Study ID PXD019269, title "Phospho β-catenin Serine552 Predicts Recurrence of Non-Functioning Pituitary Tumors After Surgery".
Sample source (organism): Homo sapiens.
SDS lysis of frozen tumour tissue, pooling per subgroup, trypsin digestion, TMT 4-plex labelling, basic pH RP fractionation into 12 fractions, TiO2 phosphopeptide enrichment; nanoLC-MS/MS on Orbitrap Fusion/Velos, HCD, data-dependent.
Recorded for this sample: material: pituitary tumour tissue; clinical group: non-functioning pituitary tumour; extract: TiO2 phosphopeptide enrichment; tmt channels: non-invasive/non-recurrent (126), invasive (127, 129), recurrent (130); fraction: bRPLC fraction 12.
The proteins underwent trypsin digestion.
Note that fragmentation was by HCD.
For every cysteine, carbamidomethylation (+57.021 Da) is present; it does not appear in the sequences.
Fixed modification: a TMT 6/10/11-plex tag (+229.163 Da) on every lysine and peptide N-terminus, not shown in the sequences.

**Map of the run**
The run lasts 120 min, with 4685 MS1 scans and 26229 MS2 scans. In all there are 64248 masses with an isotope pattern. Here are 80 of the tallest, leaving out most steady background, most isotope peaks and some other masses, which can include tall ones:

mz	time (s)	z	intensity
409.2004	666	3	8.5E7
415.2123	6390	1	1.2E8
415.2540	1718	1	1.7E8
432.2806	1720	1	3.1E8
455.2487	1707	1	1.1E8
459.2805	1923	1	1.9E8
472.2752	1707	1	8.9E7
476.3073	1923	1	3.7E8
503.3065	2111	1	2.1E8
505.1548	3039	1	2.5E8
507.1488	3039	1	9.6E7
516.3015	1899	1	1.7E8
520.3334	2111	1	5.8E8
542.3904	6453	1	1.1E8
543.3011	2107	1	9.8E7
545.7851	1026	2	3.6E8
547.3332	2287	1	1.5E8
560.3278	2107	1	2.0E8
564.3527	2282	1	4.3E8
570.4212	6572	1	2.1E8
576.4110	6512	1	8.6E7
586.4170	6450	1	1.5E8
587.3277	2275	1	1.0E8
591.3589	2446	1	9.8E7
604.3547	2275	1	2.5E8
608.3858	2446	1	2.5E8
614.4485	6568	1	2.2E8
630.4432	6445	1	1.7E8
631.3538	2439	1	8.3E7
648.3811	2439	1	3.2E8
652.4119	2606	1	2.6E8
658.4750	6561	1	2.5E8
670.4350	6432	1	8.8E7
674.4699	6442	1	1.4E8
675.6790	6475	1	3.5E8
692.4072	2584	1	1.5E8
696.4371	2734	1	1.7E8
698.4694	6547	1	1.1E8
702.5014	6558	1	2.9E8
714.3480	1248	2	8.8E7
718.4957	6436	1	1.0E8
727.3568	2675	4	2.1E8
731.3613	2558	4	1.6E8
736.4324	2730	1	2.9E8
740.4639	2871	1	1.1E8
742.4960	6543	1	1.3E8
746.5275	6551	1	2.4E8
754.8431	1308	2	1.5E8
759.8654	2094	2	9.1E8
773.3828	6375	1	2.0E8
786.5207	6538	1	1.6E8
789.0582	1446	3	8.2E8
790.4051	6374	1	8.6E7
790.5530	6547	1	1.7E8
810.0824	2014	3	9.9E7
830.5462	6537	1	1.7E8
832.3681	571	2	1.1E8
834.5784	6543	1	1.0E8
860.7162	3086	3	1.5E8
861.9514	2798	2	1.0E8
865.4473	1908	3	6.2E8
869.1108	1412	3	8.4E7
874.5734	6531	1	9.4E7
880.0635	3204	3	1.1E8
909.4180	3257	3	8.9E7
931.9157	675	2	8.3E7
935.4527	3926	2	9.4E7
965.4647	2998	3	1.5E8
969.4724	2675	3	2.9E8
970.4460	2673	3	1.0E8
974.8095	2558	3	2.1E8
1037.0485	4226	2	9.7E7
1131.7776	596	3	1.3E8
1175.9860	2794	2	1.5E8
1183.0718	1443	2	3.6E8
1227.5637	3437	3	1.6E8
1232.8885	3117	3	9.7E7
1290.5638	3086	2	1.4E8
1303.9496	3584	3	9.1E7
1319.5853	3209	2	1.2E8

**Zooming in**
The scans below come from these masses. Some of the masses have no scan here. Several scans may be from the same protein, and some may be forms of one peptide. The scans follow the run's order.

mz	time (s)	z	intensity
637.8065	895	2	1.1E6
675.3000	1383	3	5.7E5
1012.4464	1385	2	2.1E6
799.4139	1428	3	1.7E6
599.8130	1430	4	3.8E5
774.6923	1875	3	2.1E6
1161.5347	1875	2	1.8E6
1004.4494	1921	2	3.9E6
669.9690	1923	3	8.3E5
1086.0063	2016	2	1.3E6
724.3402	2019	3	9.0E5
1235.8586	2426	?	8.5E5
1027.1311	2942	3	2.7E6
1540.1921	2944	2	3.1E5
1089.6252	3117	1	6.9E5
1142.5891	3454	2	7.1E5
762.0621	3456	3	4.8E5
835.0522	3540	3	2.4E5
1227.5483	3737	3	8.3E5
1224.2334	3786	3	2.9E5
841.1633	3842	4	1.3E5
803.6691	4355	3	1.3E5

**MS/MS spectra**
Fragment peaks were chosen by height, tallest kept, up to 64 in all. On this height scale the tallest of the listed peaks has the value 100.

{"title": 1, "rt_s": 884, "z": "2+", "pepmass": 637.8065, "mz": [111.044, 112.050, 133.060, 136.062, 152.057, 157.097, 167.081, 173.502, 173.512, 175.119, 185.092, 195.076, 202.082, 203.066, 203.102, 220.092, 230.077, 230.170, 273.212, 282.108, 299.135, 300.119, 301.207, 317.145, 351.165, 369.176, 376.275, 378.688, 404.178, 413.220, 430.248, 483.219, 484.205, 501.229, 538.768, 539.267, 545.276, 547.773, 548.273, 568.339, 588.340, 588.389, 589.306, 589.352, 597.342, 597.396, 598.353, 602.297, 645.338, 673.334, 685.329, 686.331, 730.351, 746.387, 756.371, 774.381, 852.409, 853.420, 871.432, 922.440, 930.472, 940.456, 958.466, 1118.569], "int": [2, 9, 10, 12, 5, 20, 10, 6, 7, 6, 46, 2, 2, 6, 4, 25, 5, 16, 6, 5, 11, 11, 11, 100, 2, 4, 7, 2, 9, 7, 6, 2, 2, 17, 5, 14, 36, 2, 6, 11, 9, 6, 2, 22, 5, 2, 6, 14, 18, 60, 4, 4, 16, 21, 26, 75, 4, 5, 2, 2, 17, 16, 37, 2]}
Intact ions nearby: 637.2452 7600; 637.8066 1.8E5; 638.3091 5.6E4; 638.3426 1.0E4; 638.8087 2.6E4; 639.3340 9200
Proposed sequence: AEDGATPSPSN
Posterior probability: 99%
From: Myristoylated alanine-rich C-kinase substrate (MARCKS, P29966)
Assignments: y1 at 133.060, int PS-CO at 157.097, int PS-H2O at 167.081, int PS at 185.092, y2-H2O at 202.082, y2-NH3 at 203.066, y2 at 220.092, cleaved tag at 230.170, a1 at 273.212, y3-H2O at 299.135, y3-NH3 at 300.119, b1 at 301.207, y3 at 317.145, int PSPS at 369.176, y4 at 404.178, b2 at 430.248, y5-H2O at 483.219, y5-NH3 at 484.205, y5 at 501.229, b3 at 545.276, b4 at 602.297, a5 at 645.338, b5 at 673.334, a6 at 746.387, b6-H2O at 756.371, b6 at 774.381, b7-H2O at 853.420, b7 at 871.432, a8 at 930.472, b8-H2O at 940.456, b8 at 958.466

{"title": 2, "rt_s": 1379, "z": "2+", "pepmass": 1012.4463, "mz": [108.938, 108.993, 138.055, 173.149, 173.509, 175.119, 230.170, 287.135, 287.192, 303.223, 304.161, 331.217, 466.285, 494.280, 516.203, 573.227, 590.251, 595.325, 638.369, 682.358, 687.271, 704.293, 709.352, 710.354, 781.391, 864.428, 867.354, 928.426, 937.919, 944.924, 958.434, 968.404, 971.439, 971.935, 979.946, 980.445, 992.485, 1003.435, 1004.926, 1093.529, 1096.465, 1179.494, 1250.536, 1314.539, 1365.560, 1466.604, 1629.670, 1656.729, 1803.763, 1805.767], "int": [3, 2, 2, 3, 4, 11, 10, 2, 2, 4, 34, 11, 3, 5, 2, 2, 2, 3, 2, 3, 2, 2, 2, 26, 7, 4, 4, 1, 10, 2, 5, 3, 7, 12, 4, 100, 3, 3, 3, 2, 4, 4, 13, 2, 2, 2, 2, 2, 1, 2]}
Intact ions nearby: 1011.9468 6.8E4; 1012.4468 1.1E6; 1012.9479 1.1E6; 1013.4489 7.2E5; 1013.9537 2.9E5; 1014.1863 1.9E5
Proposed sequence: TYTDAM(+15.99)QTYNGNDER
Posterior probability: 99%
From: Tetraspanin-7 (TSPAN7, P41732)
Assignments: y1 at 175.119, cleaved tag at 230.170, y2-NH3 at 287.135, a1 at 303.223, y2 at 304.161, b1 at 331.217, a2 at 466.285, b2 at 494.280, y4-NH3 at 516.203, y5-NH3 at 573.227, y5 at 590.251, b3 at 595.325, a4 at 682.358, y6-NH3 at 687.271, y6 at 704.293, b4 at 710.354, b5 at 781.391, b6-CH4SO at 864.428, y7 at 867.354, b6 at 928.426, y8 at 968.404, parent-CH4SO²⁺ at 980.445, b7-CH4SO at 992.485, parent-H2O²⁺ at 1003.435, b8-CH4SO at 1093.529, y9 at 1096.465, y10-CH4SO at 1179.494, y11-CH4SO at 1250.536, y11 at 1314.539, y12-CH4SO at 1365.560, y13-CH4SO at 1466.604, y14-CH4SO at 1629.670, b13-CH4SO at 1656.729

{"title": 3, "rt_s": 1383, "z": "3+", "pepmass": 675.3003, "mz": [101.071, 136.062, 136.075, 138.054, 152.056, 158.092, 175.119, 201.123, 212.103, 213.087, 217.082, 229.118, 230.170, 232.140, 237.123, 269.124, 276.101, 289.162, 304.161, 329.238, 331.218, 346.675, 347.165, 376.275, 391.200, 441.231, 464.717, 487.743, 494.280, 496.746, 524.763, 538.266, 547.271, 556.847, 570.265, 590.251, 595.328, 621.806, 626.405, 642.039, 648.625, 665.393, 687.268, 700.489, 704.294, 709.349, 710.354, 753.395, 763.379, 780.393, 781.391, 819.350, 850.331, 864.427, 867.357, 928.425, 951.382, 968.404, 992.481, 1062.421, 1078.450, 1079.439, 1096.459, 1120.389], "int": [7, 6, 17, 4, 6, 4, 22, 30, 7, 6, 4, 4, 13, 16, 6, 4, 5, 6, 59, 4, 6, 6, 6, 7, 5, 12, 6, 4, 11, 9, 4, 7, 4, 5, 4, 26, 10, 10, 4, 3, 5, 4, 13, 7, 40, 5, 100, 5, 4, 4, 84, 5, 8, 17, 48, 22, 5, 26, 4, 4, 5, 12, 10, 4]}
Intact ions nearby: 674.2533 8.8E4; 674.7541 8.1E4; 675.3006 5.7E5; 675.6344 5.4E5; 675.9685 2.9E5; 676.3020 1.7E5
Same neutral mass as scan 2, at another charge and at about the same time. Shared peaks include scan 2's b6, y1, y2, y5, y6, y7, y8 and y9.
Proposed sequence: TYTDAM(+15.99)QTYNGNDER
Posterior probability: 99%
From: Tetraspanin-7 (TSPAN7, P41732)
Assignments: imm Q at 101.071, imm Y at 136.075, y1-NH3 at 158.092, y1 at 175.119, int TD at 217.082, cleaved tag at 230.170, int M(+15.99)Q at 276.101, y2 at 304.161, b1 at 331.218, b2 at 494.280, y5 at 590.251, b3 at 595.328, y6-NH3 at 687.268, y6 at 704.294, b4 at 710.354, a5 at 753.395, b5-H2O at 763.379, b5 at 781.391, y7-NH3 at 850.331, b6-CH4SO at 864.427, y7 at 867.357, b6 at 928.425, y8-NH3 at 951.382, y8 at 968.404, b7-CH4SO at 992.481, y9-H2O at 1078.450, y9-NH3 at 1079.439, y9 at 1096.459

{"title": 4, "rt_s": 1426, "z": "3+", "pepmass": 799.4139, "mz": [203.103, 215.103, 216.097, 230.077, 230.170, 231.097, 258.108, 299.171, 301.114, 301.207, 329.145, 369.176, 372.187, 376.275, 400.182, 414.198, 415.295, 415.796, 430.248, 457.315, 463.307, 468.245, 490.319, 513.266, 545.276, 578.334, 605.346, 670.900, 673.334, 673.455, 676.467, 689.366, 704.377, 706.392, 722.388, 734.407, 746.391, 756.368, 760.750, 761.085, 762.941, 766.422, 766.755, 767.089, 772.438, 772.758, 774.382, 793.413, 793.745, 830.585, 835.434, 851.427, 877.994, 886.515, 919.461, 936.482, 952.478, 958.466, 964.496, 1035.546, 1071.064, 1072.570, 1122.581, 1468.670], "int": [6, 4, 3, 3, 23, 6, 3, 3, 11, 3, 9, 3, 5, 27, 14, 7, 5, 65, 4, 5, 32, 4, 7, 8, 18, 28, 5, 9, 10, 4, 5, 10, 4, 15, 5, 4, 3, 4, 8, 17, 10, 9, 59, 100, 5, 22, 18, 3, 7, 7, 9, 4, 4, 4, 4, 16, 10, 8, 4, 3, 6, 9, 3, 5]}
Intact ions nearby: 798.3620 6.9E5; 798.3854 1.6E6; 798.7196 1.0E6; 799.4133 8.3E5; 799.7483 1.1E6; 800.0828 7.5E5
Relative to scan 1, this peptide measures about 1121.62 Da heavier. The peaks in common include that scan's b1, b2, b3, b5, b6 and b8.
Proposed sequence: AEDGATPSPSNET(+79.97)PKK
Posterior probability: 95%
From: Myristoylated alanine-rich C-kinase substrate (MARCKS, P29966)
Assignments: cleaved tag at 230.170, b1 at 301.207, int PSPS at 369.176, y1 at 376.275, y3²⁺ at 415.796, b2 at 430.248, y4-H3PO4²⁺ at 457.315, b3 at 545.276, y8-H3PO4²⁺ at 670.900, b5 at 673.334, a6 at 746.391, b6-H2O at 756.368, y10-H3PO4²⁺ at 762.941, parent-H3PO4³⁺ at 766.755, parent-H3PO4³⁺ isotope at 767.089, b6 at 774.382, parent-H2O³⁺ at 793.413, parent-NH3³⁺ at 793.745, y3 at 830.585, b8 at 958.466, b13-H3PO4 at 1468.670

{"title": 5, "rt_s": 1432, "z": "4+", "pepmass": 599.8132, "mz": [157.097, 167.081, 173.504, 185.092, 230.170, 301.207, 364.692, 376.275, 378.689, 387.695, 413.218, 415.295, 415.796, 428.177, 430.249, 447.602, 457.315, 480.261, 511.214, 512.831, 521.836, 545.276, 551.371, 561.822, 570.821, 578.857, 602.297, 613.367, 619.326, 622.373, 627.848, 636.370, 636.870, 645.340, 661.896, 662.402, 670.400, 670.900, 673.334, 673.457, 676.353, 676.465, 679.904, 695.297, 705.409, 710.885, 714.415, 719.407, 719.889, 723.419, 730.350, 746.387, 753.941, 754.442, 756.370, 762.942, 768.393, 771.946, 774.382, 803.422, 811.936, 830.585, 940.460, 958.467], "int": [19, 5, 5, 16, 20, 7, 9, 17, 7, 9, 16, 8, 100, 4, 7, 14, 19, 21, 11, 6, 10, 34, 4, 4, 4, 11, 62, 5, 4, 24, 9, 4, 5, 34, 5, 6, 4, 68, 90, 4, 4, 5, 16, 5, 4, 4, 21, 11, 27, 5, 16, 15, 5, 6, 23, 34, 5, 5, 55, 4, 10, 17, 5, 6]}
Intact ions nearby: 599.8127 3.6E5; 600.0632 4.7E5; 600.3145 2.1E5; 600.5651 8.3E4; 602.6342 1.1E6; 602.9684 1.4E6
Same neutral mass as scan 4, at another charge and at about the same time. Shared peaks include scan 4's b2, b3, b5, b6, b8, y1, y3 and y3²⁺.
Proposed sequence: AEDGATPSPSNET(+79.97)PKK
Posterior probability: 99%
From: Myristoylated alanine-rich C-kinase substrate (MARCKS, P29966)
Assignments: int PS-CO at 157.097, int PS-H2O at 167.081, int PS at 185.092, cleaved tag at 230.170, b1 at 301.207, y1 at 376.275, y3²⁺ at 415.796, int PSNE at 428.177, b2 at 430.249, y4-H3PO4²⁺ at 457.315, y8³⁺ at 480.261, y5-H3PO4²⁺ at 521.836, b3 at 545.276, y5-H2O²⁺ at 561.822, y5²⁺ at 570.821, y6-H3PO4²⁺ at 578.857, b4 at 602.297, y7-H3PO4²⁺ at 622.373, y6²⁺ at 627.848, a5 at 645.340, y8-H3PO4²⁺ at 670.900, b5 at 673.334, y8-H2O²⁺ at 710.885, y9-H3PO4²⁺ at 714.415, y8²⁺ at 719.889, a6 at 746.387, b6-H2O at 756.370, y10-H3PO4²⁺ at 762.942, b6 at 774.382, y10-NH3²⁺ at 803.422, y10²⁺ at 811.936, y3 at 830.585, b8-H2O at 940.460, b8 at 958.467

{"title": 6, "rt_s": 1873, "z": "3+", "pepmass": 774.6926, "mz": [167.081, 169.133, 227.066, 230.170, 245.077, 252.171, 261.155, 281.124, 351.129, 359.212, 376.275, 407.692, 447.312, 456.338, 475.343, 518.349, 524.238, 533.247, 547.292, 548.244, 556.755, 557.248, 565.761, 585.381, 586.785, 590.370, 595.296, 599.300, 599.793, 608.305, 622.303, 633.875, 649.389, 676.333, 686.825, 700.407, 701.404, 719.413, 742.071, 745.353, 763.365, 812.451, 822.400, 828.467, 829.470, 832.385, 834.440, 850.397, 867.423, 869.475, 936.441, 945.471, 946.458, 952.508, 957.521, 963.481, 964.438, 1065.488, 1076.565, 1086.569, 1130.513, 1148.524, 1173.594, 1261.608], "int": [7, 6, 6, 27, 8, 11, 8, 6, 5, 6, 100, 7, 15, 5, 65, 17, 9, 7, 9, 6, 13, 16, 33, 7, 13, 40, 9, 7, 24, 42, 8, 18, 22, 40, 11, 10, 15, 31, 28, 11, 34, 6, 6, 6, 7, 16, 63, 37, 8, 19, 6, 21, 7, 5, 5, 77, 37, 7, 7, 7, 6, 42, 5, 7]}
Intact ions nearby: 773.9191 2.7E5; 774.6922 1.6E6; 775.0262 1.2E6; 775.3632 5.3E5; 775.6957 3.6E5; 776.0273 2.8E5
Proposed sequence: ESTESSNTT(+79.97)IEDEDVK
Posterior probability: 90%
Alternatives: ESTESSNT(+79.97)TIEDEDVK (prob. 5%)
Too few site-determining ions to place the modification firmly.
From: Calcium/calmodulin-dependent protein kinase type II subunit delta (CAMK2D, Q13557)
Assignments for the first candidate: int ED-H2O at 227.066, cleaved tag at 230.170, int ED at 245.077, b1 at 359.212, y1 at 376.275, y2 at 475.343, b3 at 547.292, y3 at 590.370, b4 at 676.333, y4-H2O at 701.404, y4 at 719.413, b5-H2O at 745.353, b5 at 763.365, a6 at 822.400, b6-H2O at 832.385, y5 at 834.440, b6 at 850.397, a7 at 936.441, y6-H2O at 945.471, y6-NH3 at 946.458, y6 at 963.481, b7 at 964.438, b8 at 1065.488, y7 at 1076.565, b9-H3PO4 at 1148.524, b10-H3PO4 at 1261.608

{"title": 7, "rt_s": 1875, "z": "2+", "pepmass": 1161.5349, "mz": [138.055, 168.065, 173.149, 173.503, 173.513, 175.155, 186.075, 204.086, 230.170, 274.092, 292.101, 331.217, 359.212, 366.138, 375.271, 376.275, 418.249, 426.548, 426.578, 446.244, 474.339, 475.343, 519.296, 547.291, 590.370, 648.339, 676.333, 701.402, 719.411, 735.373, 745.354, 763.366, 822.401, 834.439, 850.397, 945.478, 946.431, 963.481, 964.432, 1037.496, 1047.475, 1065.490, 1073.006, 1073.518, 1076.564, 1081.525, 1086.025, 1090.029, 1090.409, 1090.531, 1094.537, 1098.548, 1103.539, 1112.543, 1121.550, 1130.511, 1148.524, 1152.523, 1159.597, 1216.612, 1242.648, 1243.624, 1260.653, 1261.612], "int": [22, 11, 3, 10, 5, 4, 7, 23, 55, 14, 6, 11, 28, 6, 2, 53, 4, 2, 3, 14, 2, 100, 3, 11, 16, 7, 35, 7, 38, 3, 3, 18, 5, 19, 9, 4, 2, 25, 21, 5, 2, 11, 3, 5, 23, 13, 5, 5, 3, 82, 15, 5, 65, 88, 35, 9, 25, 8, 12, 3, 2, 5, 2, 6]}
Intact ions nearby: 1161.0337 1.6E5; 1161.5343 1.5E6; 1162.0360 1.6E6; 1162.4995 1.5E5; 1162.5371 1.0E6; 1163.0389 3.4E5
The same neutral mass as scan 6, in a different charge state and at about the same time. Recurring here: that scan's b8, y1, y2, y3, y4, y5, y6 and y7.
Proposed sequence: ESTESSNTT(+79.97)IEDEDVK
Posterior probability: 99%
From: Calcium/calmodulin-dependent protein kinase type II subunit delta (CAMK2D, Q13557)
Assignments: cleaved tag at 230.170, a1 at 331.217, b1 at 359.212, y1 at 376.275, a2 at 418.249, b2 at 446.244, y2 at 475.343, a3 at 519.296, b3 at 547.291, y3 at 590.370, a4 at 648.339, b4 at 676.333, y4-H2O at 701.402, y4 at 719.411, a5 at 735.373, b5-H2O at 745.354, b5 at 763.366, a6 at 822.401, y5 at 834.439, b6 at 850.397, y6-H2O at 945.478, b7-H2O at 946.431, y6 at 963.481, b7 at 964.432, a8 at 1037.496, b8-H2O at 1047.475, b8 at 1065.490, y7 at 1076.564, parent-H3PO4²⁺ at 1112.543, b9-H3PO4 at 1148.524, parent-H2O²⁺ at 1152.523, y8-H3PO4 at 1159.597, y9-H3PO4 at 1260.653, b10-H3PO4 at 1261.612

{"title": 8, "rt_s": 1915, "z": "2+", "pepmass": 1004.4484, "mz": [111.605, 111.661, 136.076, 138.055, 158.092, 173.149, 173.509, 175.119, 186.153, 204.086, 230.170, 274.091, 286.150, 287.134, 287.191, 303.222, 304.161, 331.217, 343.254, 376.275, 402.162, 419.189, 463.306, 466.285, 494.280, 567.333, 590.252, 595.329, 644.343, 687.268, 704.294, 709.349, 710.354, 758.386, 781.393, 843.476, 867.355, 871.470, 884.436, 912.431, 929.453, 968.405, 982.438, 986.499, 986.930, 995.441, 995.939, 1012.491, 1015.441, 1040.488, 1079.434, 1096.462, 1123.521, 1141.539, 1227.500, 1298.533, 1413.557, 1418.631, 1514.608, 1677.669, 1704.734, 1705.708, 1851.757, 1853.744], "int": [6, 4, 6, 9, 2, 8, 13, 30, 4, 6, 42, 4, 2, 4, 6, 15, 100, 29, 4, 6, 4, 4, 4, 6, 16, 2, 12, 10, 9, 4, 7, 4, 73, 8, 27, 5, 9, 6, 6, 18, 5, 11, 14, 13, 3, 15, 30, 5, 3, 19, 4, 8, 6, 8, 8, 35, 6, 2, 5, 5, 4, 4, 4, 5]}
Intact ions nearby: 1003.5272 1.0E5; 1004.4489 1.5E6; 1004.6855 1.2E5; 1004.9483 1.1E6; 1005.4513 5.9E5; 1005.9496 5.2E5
Against scan 2, the neutral mass is about 16.00 Da lighter. Recurring here: scan 2's b5, y1, y2, y5, y6, y7, y8 and y9. Moved by the same mass: scan 2's b6 to 912.431, y11 to 1298.533.
Proposed sequence: TYTDAMQTYNGNDER
Posterior probability: 99%
From: Tetraspanin-7 (TSPAN7, P41732)
Assignments: imm Y at 136.076, y1-NH3 at 158.092, y1 at 175.119, cleaved tag at 230.170, y2-H2O at 286.150, y2-NH3 at 287.134, a1 at 303.222, y2 at 304.161, b1 at 331.217, y3-NH3 at 402.162, y3 at 419.189, a2 at 466.285, b2 at 494.280, a3 at 567.333, y5 at 590.252, b3 at 595.329, y6-NH3 at 687.268, y6 at 704.294, b4 at 710.354, b5 at 781.393, y7 at 867.355, a6 at 884.436, b6 at 912.431, y8 at 968.405, parent-H2O²⁺ at 995.441, parent-NH3²⁺ at 995.939, a7 at 1012.491, b7 at 1040.488, y9-NH3 at 1079.434, y9 at 1096.462, b8-H2O at 1123.521, b8 at 1141.539, y10 at 1227.500, y11 at 1298.533, y12 at 1413.557, b10 at 1418.631, y13 at 1514.608, y14 at 1677.669, b13 at 1704.734

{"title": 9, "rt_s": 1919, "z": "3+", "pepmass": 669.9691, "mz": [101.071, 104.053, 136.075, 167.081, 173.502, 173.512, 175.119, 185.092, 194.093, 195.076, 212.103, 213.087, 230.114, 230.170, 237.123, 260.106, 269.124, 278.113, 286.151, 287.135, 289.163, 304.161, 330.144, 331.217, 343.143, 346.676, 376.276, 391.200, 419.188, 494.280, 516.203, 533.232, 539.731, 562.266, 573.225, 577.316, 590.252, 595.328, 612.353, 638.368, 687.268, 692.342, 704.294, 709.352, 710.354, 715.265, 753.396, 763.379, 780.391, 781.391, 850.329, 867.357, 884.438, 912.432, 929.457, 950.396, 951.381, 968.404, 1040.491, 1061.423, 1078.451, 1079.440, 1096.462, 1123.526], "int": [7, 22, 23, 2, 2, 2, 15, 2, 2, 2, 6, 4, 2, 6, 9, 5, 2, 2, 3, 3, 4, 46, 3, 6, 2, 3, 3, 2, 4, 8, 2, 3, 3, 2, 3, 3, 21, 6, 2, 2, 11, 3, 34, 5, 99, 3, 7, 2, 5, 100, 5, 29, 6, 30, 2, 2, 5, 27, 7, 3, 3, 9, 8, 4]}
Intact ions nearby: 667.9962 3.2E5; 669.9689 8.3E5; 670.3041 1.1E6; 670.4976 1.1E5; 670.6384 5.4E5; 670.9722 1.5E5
Same neutral mass as scan 8, at another charge and at about the same time. Recurring here: scan 8's y1, y2, y3, y5, y6, y7, y8 and y9.
Proposed sequence: TYTDAMQTYNGNDER
Posterior probability: 99%
From: Tetraspanin-7 (TSPAN7, P41732)
Assignments: imm Q at 101.071, imm M at 104.053, imm Y at 136.075, y1 at 175.119, int QT-H2O at 212.103, int QT at 230.114, cleaved tag at 230.170, int MQ at 260.106, int YN at 278.113, y2-H2O at 286.151, y2-NH3 at 287.135, y2 at 304.161, b1 at 331.217, y3 at 419.188, b2 at 494.280, y4-NH3 at 516.203, y4 at 533.232, y9-H2O²⁺ at 539.731, y5-NH3 at 573.225, b3-H2O at 577.316, y5 at 590.252, b3 at 595.328, y6-NH3 at 687.268, b4-H2O at 692.342, y6 at 704.294, b4 at 710.354, a5 at 753.396, b5-H2O at 763.379, b5 at 781.391, y7-NH3 at 850.329, y7 at 867.357, a6 at 884.438, b6 at 912.432, y8-H2O at 950.396, y8-NH3 at 951.381, y8 at 968.404, b7 at 1040.491, y9-H2O at 1078.451, y9-NH3 at 1079.440, y9 at 1096.462, b8-H2O at 1123.526

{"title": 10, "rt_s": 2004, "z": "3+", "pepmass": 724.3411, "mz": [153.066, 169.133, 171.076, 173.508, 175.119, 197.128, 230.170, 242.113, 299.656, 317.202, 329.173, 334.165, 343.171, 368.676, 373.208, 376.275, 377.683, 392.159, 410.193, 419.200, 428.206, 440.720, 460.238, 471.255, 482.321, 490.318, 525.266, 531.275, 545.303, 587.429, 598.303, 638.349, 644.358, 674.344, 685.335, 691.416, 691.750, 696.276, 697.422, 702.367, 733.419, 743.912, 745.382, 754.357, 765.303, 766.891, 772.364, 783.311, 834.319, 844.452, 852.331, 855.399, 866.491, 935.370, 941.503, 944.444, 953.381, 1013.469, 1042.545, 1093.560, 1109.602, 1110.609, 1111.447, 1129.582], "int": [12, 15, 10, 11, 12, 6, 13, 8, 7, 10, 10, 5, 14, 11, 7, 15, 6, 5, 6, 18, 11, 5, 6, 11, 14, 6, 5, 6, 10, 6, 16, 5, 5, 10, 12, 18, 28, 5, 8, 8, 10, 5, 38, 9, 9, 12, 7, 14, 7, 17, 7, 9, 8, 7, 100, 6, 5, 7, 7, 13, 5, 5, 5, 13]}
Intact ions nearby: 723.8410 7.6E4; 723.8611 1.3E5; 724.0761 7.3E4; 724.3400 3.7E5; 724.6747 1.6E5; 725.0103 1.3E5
Proposed sequence: SPS(+79.97)DSSTASTPVAEQIER
Posterior probability: 85%
Alternatives: S(+79.97)PSDSSTASTPVAEQIER (prob. 15%)
Too few site-determining ions to place the modification firmly.
From: Drebrin (DBN1, Q16643)
Assignments for the first candidate: int PV-CO at 169.133, y1 at 175.119, int PV at 197.128, cleaved tag at 230.170, b1 at 317.202, y8²⁺ at 471.255, int PVAEQ at 525.266, y4 at 545.303, b4-H3PO4 at 598.303, int PVAEQI at 638.349, y5 at 674.344, b5-H3PO4 at 685.335, b4 at 696.276, y6 at 745.382, b5-H2O at 765.303, b6-H3PO4 at 772.364, b5 at 783.311, y7 at 844.452, b6-H2O at 852.331, y8 at 941.503, b8-H3PO4 at 944.444, b7-H2O at 953.381, y9 at 1042.545, b9-H2O at 1111.447, y10 at 1129.582

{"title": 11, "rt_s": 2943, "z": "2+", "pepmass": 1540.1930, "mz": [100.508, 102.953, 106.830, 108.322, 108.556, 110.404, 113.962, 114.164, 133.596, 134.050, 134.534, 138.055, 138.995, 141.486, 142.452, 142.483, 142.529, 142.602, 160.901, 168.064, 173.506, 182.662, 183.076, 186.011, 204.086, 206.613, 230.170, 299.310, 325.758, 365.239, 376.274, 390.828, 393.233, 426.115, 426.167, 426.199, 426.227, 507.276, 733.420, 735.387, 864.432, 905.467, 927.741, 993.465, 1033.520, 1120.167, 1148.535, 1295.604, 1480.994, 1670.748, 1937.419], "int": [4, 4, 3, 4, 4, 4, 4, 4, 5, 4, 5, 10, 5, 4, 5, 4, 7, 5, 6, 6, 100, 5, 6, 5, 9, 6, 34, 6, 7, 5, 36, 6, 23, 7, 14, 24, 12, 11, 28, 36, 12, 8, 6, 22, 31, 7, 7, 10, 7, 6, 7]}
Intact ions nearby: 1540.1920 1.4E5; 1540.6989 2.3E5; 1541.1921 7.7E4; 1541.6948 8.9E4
Proposed sequence: YNLDEETTSAGSGDDFDQGDNGWK
Posterior probability: 90%
From: Transmembrane 9 superfamily member 1 (TM9SF1, O15321)
Assignments: cleaved tag at 230.170, a1 at 365.239, y1 at 376.274, b1 at 393.233, b2 at 507.276, y4 at 733.420, b4 at 735.387, b5 at 864.432, y6 at 905.467, b6 at 993.465, y7 at 1033.520, y8 at 1148.535, y9 at 1295.604

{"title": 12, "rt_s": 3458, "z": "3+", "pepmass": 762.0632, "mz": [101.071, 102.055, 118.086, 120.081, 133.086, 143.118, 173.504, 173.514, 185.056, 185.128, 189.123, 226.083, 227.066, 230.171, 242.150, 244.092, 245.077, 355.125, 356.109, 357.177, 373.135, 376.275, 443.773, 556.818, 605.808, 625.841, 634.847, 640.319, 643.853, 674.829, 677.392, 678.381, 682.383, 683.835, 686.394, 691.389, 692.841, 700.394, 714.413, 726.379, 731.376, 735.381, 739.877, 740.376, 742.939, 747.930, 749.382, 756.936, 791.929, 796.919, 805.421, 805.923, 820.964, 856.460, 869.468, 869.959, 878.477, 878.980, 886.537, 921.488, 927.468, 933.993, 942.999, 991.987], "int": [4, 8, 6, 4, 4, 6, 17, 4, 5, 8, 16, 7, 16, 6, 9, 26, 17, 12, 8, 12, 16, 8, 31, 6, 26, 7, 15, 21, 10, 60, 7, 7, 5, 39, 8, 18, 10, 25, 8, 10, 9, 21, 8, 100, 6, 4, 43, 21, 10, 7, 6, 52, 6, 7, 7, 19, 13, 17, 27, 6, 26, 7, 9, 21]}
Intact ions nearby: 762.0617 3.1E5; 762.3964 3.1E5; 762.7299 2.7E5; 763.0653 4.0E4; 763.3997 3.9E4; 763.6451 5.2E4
Proposed sequence: KETS(+79.97)PESSLIQDEIAV
Posterior probability: 90%
Alternatives: KET(+79.97)SPESSLIQDEIAV (prob. 5%)
Too few site-determining ions to place the modification firmly.
From: Microtubule-associated protein 2 (MAP2, P11137)
Assignments for the first candidate: imm Q at 101.071, imm E at 102.055, y1 at 118.086, int IA at 185.128, y2 at 189.123, int DE-H2O at 227.066, cleaved tag at 230.171, int IQ at 242.150, int QD at 244.092, int DE at 245.077, int QDE-H2O at 355.125, int IQD at 357.177, int QDE at 373.135, b4-H3PO4²⁺ at 443.773, b6-H3PO4²⁺ at 556.818, b6²⁺ at 605.808, b7-H2O²⁺ at 640.319, b8-H3PO4²⁺ at 643.853, b8-H2O²⁺ at 683.835, b8²⁺ at 692.841, b9-H3PO4²⁺ at 700.394, b9-H2O²⁺ at 740.376, b9²⁺ at 749.382, b10-H3PO4²⁺ at 756.936, b10-H2O²⁺ at 796.919, b10²⁺ at 805.923, b11-H3PO4²⁺ at 820.964, b11²⁺ at 869.959, b12-H3PO4²⁺ at 878.477, b12-H3PO4²⁺ isotope at 878.980, b4-H3PO4 at 886.537, b12²⁺ at 927.468, b13-H3PO4²⁺ at 942.999, b13²⁺ at 991.987

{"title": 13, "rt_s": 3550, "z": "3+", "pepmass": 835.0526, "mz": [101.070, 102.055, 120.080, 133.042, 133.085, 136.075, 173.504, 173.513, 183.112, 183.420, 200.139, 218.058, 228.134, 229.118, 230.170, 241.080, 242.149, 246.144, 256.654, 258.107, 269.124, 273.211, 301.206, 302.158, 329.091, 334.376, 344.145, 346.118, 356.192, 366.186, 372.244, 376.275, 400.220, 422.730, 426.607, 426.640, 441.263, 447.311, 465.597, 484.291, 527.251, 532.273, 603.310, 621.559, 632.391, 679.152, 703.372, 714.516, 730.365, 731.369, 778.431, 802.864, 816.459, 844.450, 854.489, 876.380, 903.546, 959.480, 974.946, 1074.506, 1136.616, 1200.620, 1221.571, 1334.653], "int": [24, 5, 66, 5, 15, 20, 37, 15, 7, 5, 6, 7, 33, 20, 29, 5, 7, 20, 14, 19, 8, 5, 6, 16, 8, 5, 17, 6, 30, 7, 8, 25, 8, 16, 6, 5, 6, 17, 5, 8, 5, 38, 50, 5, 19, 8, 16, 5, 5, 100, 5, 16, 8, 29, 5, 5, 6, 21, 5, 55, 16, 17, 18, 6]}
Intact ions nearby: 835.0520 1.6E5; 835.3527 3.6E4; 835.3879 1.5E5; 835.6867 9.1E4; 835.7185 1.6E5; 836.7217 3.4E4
Proposed sequence: AACAQLN(+0.98)DFLQEYGTQGCQV
Posterior probability: 99%
From: Complement C4-A (C4A, P0C0L4) (or a close relative)
Assignments: imm Q at 101.070, imm E at 102.055, imm F at 120.080, imm C(cam) at 133.042, imm Y at 136.075, int GC at 218.058, y2-H2O at 228.134, y2-NH3 at 229.118, cleaved tag at 230.170, int QL at 242.149, y2 at 246.144, int QE at 258.107, a1 at 273.211, b1 at 301.206, int LN(+0.98)D at 344.145, int QGC at 346.118, b2 at 372.244, b3 at 532.273, b4 at 603.310, a5 at 703.372, b5 at 731.369, a6 at 816.459, b6 at 844.450, b7 at 959.480, b8 at 1074.506, b9 at 1221.571, b10 at 1334.653

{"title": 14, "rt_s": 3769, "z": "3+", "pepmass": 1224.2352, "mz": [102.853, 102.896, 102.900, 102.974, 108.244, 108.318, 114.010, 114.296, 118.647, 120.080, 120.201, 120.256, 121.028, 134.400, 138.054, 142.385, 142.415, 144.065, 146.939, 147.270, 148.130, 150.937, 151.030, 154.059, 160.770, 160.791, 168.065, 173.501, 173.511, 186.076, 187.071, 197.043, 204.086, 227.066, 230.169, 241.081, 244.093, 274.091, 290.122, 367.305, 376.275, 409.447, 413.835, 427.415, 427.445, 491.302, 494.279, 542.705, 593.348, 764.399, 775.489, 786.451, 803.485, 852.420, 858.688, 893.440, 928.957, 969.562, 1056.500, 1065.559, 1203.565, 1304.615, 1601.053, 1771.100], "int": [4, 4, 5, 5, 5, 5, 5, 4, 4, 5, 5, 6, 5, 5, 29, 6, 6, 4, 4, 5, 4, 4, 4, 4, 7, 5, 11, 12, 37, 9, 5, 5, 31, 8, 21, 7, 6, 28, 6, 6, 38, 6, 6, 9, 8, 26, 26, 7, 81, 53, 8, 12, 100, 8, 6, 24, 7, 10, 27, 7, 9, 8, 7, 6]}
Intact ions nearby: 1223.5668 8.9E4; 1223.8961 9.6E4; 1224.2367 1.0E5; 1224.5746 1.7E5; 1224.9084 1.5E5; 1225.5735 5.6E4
Proposed sequence: YTVPLPS(+79.97)PVQDSENLSGESGTFYEGTDDK
Posterior probability: 80%
From: Microtubule-associated protein 2 (MAP2, P11137), if the peptide is right
Assignments: imm F at 120.080, int GE at 187.071, cleaved tag at 230.169, int QD at 244.093, y1 at 376.275, y2 at 491.302, b2 at 494.279, b3 at 593.348, y5 at 764.399, a5 at 775.489, b5 at 803.485, y6 at 893.440, b7-H3PO4 at 969.562, y7 at 1056.500, y8 at 1203.565, y9 at 1304.615

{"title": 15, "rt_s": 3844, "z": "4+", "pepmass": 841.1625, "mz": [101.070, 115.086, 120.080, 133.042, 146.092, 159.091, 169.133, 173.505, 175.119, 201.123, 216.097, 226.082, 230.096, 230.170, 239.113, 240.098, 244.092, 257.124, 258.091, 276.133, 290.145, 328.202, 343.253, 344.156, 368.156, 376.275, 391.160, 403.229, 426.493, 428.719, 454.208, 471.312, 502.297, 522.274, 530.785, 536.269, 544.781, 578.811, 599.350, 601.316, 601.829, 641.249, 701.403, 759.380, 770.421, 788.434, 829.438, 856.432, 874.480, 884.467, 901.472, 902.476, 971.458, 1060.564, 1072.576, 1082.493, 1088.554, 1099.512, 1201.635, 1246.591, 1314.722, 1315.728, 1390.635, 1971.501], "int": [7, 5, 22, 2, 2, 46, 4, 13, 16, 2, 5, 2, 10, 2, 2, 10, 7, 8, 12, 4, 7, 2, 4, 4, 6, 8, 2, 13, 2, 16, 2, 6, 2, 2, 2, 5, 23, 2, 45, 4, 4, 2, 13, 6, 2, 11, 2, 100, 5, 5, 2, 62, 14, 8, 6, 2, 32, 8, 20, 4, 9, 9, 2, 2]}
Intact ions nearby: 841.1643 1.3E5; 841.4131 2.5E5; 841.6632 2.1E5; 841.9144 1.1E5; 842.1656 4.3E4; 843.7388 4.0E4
Proposed sequence: LQETSNWLLSQQQADGSFQDPCPVLDR
Posterior probability: 99%
From: Complement C4-A (C4A, P0C0L4)
Assignments: imm Q at 101.070, imm F at 120.080, imm C(cam) at 133.042, imm W at 159.091, y1 at 175.119, int LS at 201.123, int SQ at 216.097, int PC-CO at 230.096, cleaved tag at 230.170, int QD at 244.092, int QQ at 257.124, int PC at 258.091, int FQ at 276.133, y2 at 290.145, b1 at 343.253, int SQQ at 344.156, int FQD at 391.160, y3 at 403.229, y7²⁺ at 428.719, int PCPV at 454.208, b2 at 471.312, y4 at 502.297, y5 at 599.350, b4 at 701.403, y6 at 759.380, b5-H2O at 770.421, b5 at 788.434, y7 at 856.432, a6 at 874.480, b6-H2O at 884.467, b6 at 902.476, y8 at 971.458, a7 at 1060.564, y9-NH3 at 1082.493, b7 at 1088.554, y9 at 1099.512, b8 at 1201.635, y10 at 1246.591, b9 at 1314.722, b9 isotope at 1315.728, y12 at 1390.635

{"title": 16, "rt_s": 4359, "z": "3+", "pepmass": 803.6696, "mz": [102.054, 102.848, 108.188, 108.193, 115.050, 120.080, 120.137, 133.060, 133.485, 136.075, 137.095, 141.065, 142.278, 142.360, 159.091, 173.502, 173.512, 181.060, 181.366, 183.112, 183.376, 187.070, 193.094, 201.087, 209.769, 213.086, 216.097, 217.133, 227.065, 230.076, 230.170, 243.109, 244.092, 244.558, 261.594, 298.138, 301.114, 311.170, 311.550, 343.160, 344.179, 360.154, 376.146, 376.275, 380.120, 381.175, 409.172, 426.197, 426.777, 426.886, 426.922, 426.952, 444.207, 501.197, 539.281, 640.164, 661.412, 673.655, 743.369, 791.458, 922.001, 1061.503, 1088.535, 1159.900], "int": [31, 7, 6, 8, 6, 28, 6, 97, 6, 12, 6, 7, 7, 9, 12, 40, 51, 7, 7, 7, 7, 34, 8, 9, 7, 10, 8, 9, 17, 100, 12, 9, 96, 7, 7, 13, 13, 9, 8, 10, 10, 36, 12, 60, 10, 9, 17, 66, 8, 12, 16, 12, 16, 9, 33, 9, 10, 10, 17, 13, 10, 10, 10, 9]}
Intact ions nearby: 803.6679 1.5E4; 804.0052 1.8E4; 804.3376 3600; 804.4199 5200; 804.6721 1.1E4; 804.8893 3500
Proposed sequence: no peptide assigned

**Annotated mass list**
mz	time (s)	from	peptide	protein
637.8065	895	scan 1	AEDGATPSPSN	MARCKS
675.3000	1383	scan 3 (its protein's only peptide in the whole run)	TYTDAM(+15.99)QTYNGNDER	TSPAN7 (rests on one peptide)
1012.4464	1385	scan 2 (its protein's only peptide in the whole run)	TYTDAM(+15.99)QTYNGNDER	TSPAN7 (rests on one peptide)
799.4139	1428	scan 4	AEDGATPSPSNET(+79.97)PKK	MARCKS
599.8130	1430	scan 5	AEDGATPSPSNET(+79.97)PKK	MARCKS
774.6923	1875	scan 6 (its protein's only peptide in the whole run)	ESTESSNTT(+79.97)IEDEDVK (site uncertain)	CAMK2D (rests on one peptide)
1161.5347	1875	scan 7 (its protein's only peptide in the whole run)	ESTESSNTT(+79.97)IEDEDVK	CAMK2D (rests on one peptide)
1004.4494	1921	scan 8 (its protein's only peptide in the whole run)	TYTDAMQTYNGNDER	TSPAN7 (rests on one peptide)
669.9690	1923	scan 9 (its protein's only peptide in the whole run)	TYTDAMQTYNGNDER	TSPAN7 (rests on one peptide)
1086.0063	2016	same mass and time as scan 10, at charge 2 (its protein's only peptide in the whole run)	SPS(+79.97)DSSTASTPVAEQIER (site uncertain)	DBN1 (rests on one peptide)
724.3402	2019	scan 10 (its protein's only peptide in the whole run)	SPS(+79.97)DSSTASTPVAEQIER (site uncertain)	DBN1 (rests on one peptide)
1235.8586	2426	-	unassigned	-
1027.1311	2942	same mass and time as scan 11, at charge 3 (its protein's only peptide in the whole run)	YNLDEETTSAGSGDDFDQGDNGWK	TM9SF1 (rests on one peptide)
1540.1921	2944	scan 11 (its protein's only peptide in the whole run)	YNLDEETTSAGSGDDFDQGDNGWK	TM9SF1 (rests on one peptide)
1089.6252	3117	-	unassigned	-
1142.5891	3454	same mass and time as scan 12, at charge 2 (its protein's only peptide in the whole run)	KETS(+79.97)PESSLIQDEIAV (site uncertain)	MAP2 (rests on one peptide)
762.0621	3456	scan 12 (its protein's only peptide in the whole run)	KETS(+79.97)PESSLIQDEIAV (site uncertain)	MAP2 (rests on one peptide)
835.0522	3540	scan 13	AACAQLN(+0.98)DFLQEYGTQGCQV	C4A (or a close relative)
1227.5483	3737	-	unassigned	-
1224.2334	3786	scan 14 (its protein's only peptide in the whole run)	YTVPLPS(+79.97)PVQDSENLSGESGTFYEGTDDK (uncertain)	MAP2, if the peptide is right (rests on one peptide)
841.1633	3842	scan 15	LQETSNWLLSQQQADGSFQDPCPVLDR	C4A
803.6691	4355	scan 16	unassigned	-

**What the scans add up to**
- Scans 1, 4 and 5: 2 peptides of Myristoylated alanine-rich C-kinase substrate (MARCKS, P29966). These scans cover residues 138-153 of its 332 residues.
- Scans 13 and 15: 2 peptides of Complement C4-A (C4A, P0C0L4). These scans cover residues 1100-1126 and 1725-1744 of its 1744 residues. 1 of the peptides could also come from a close relative.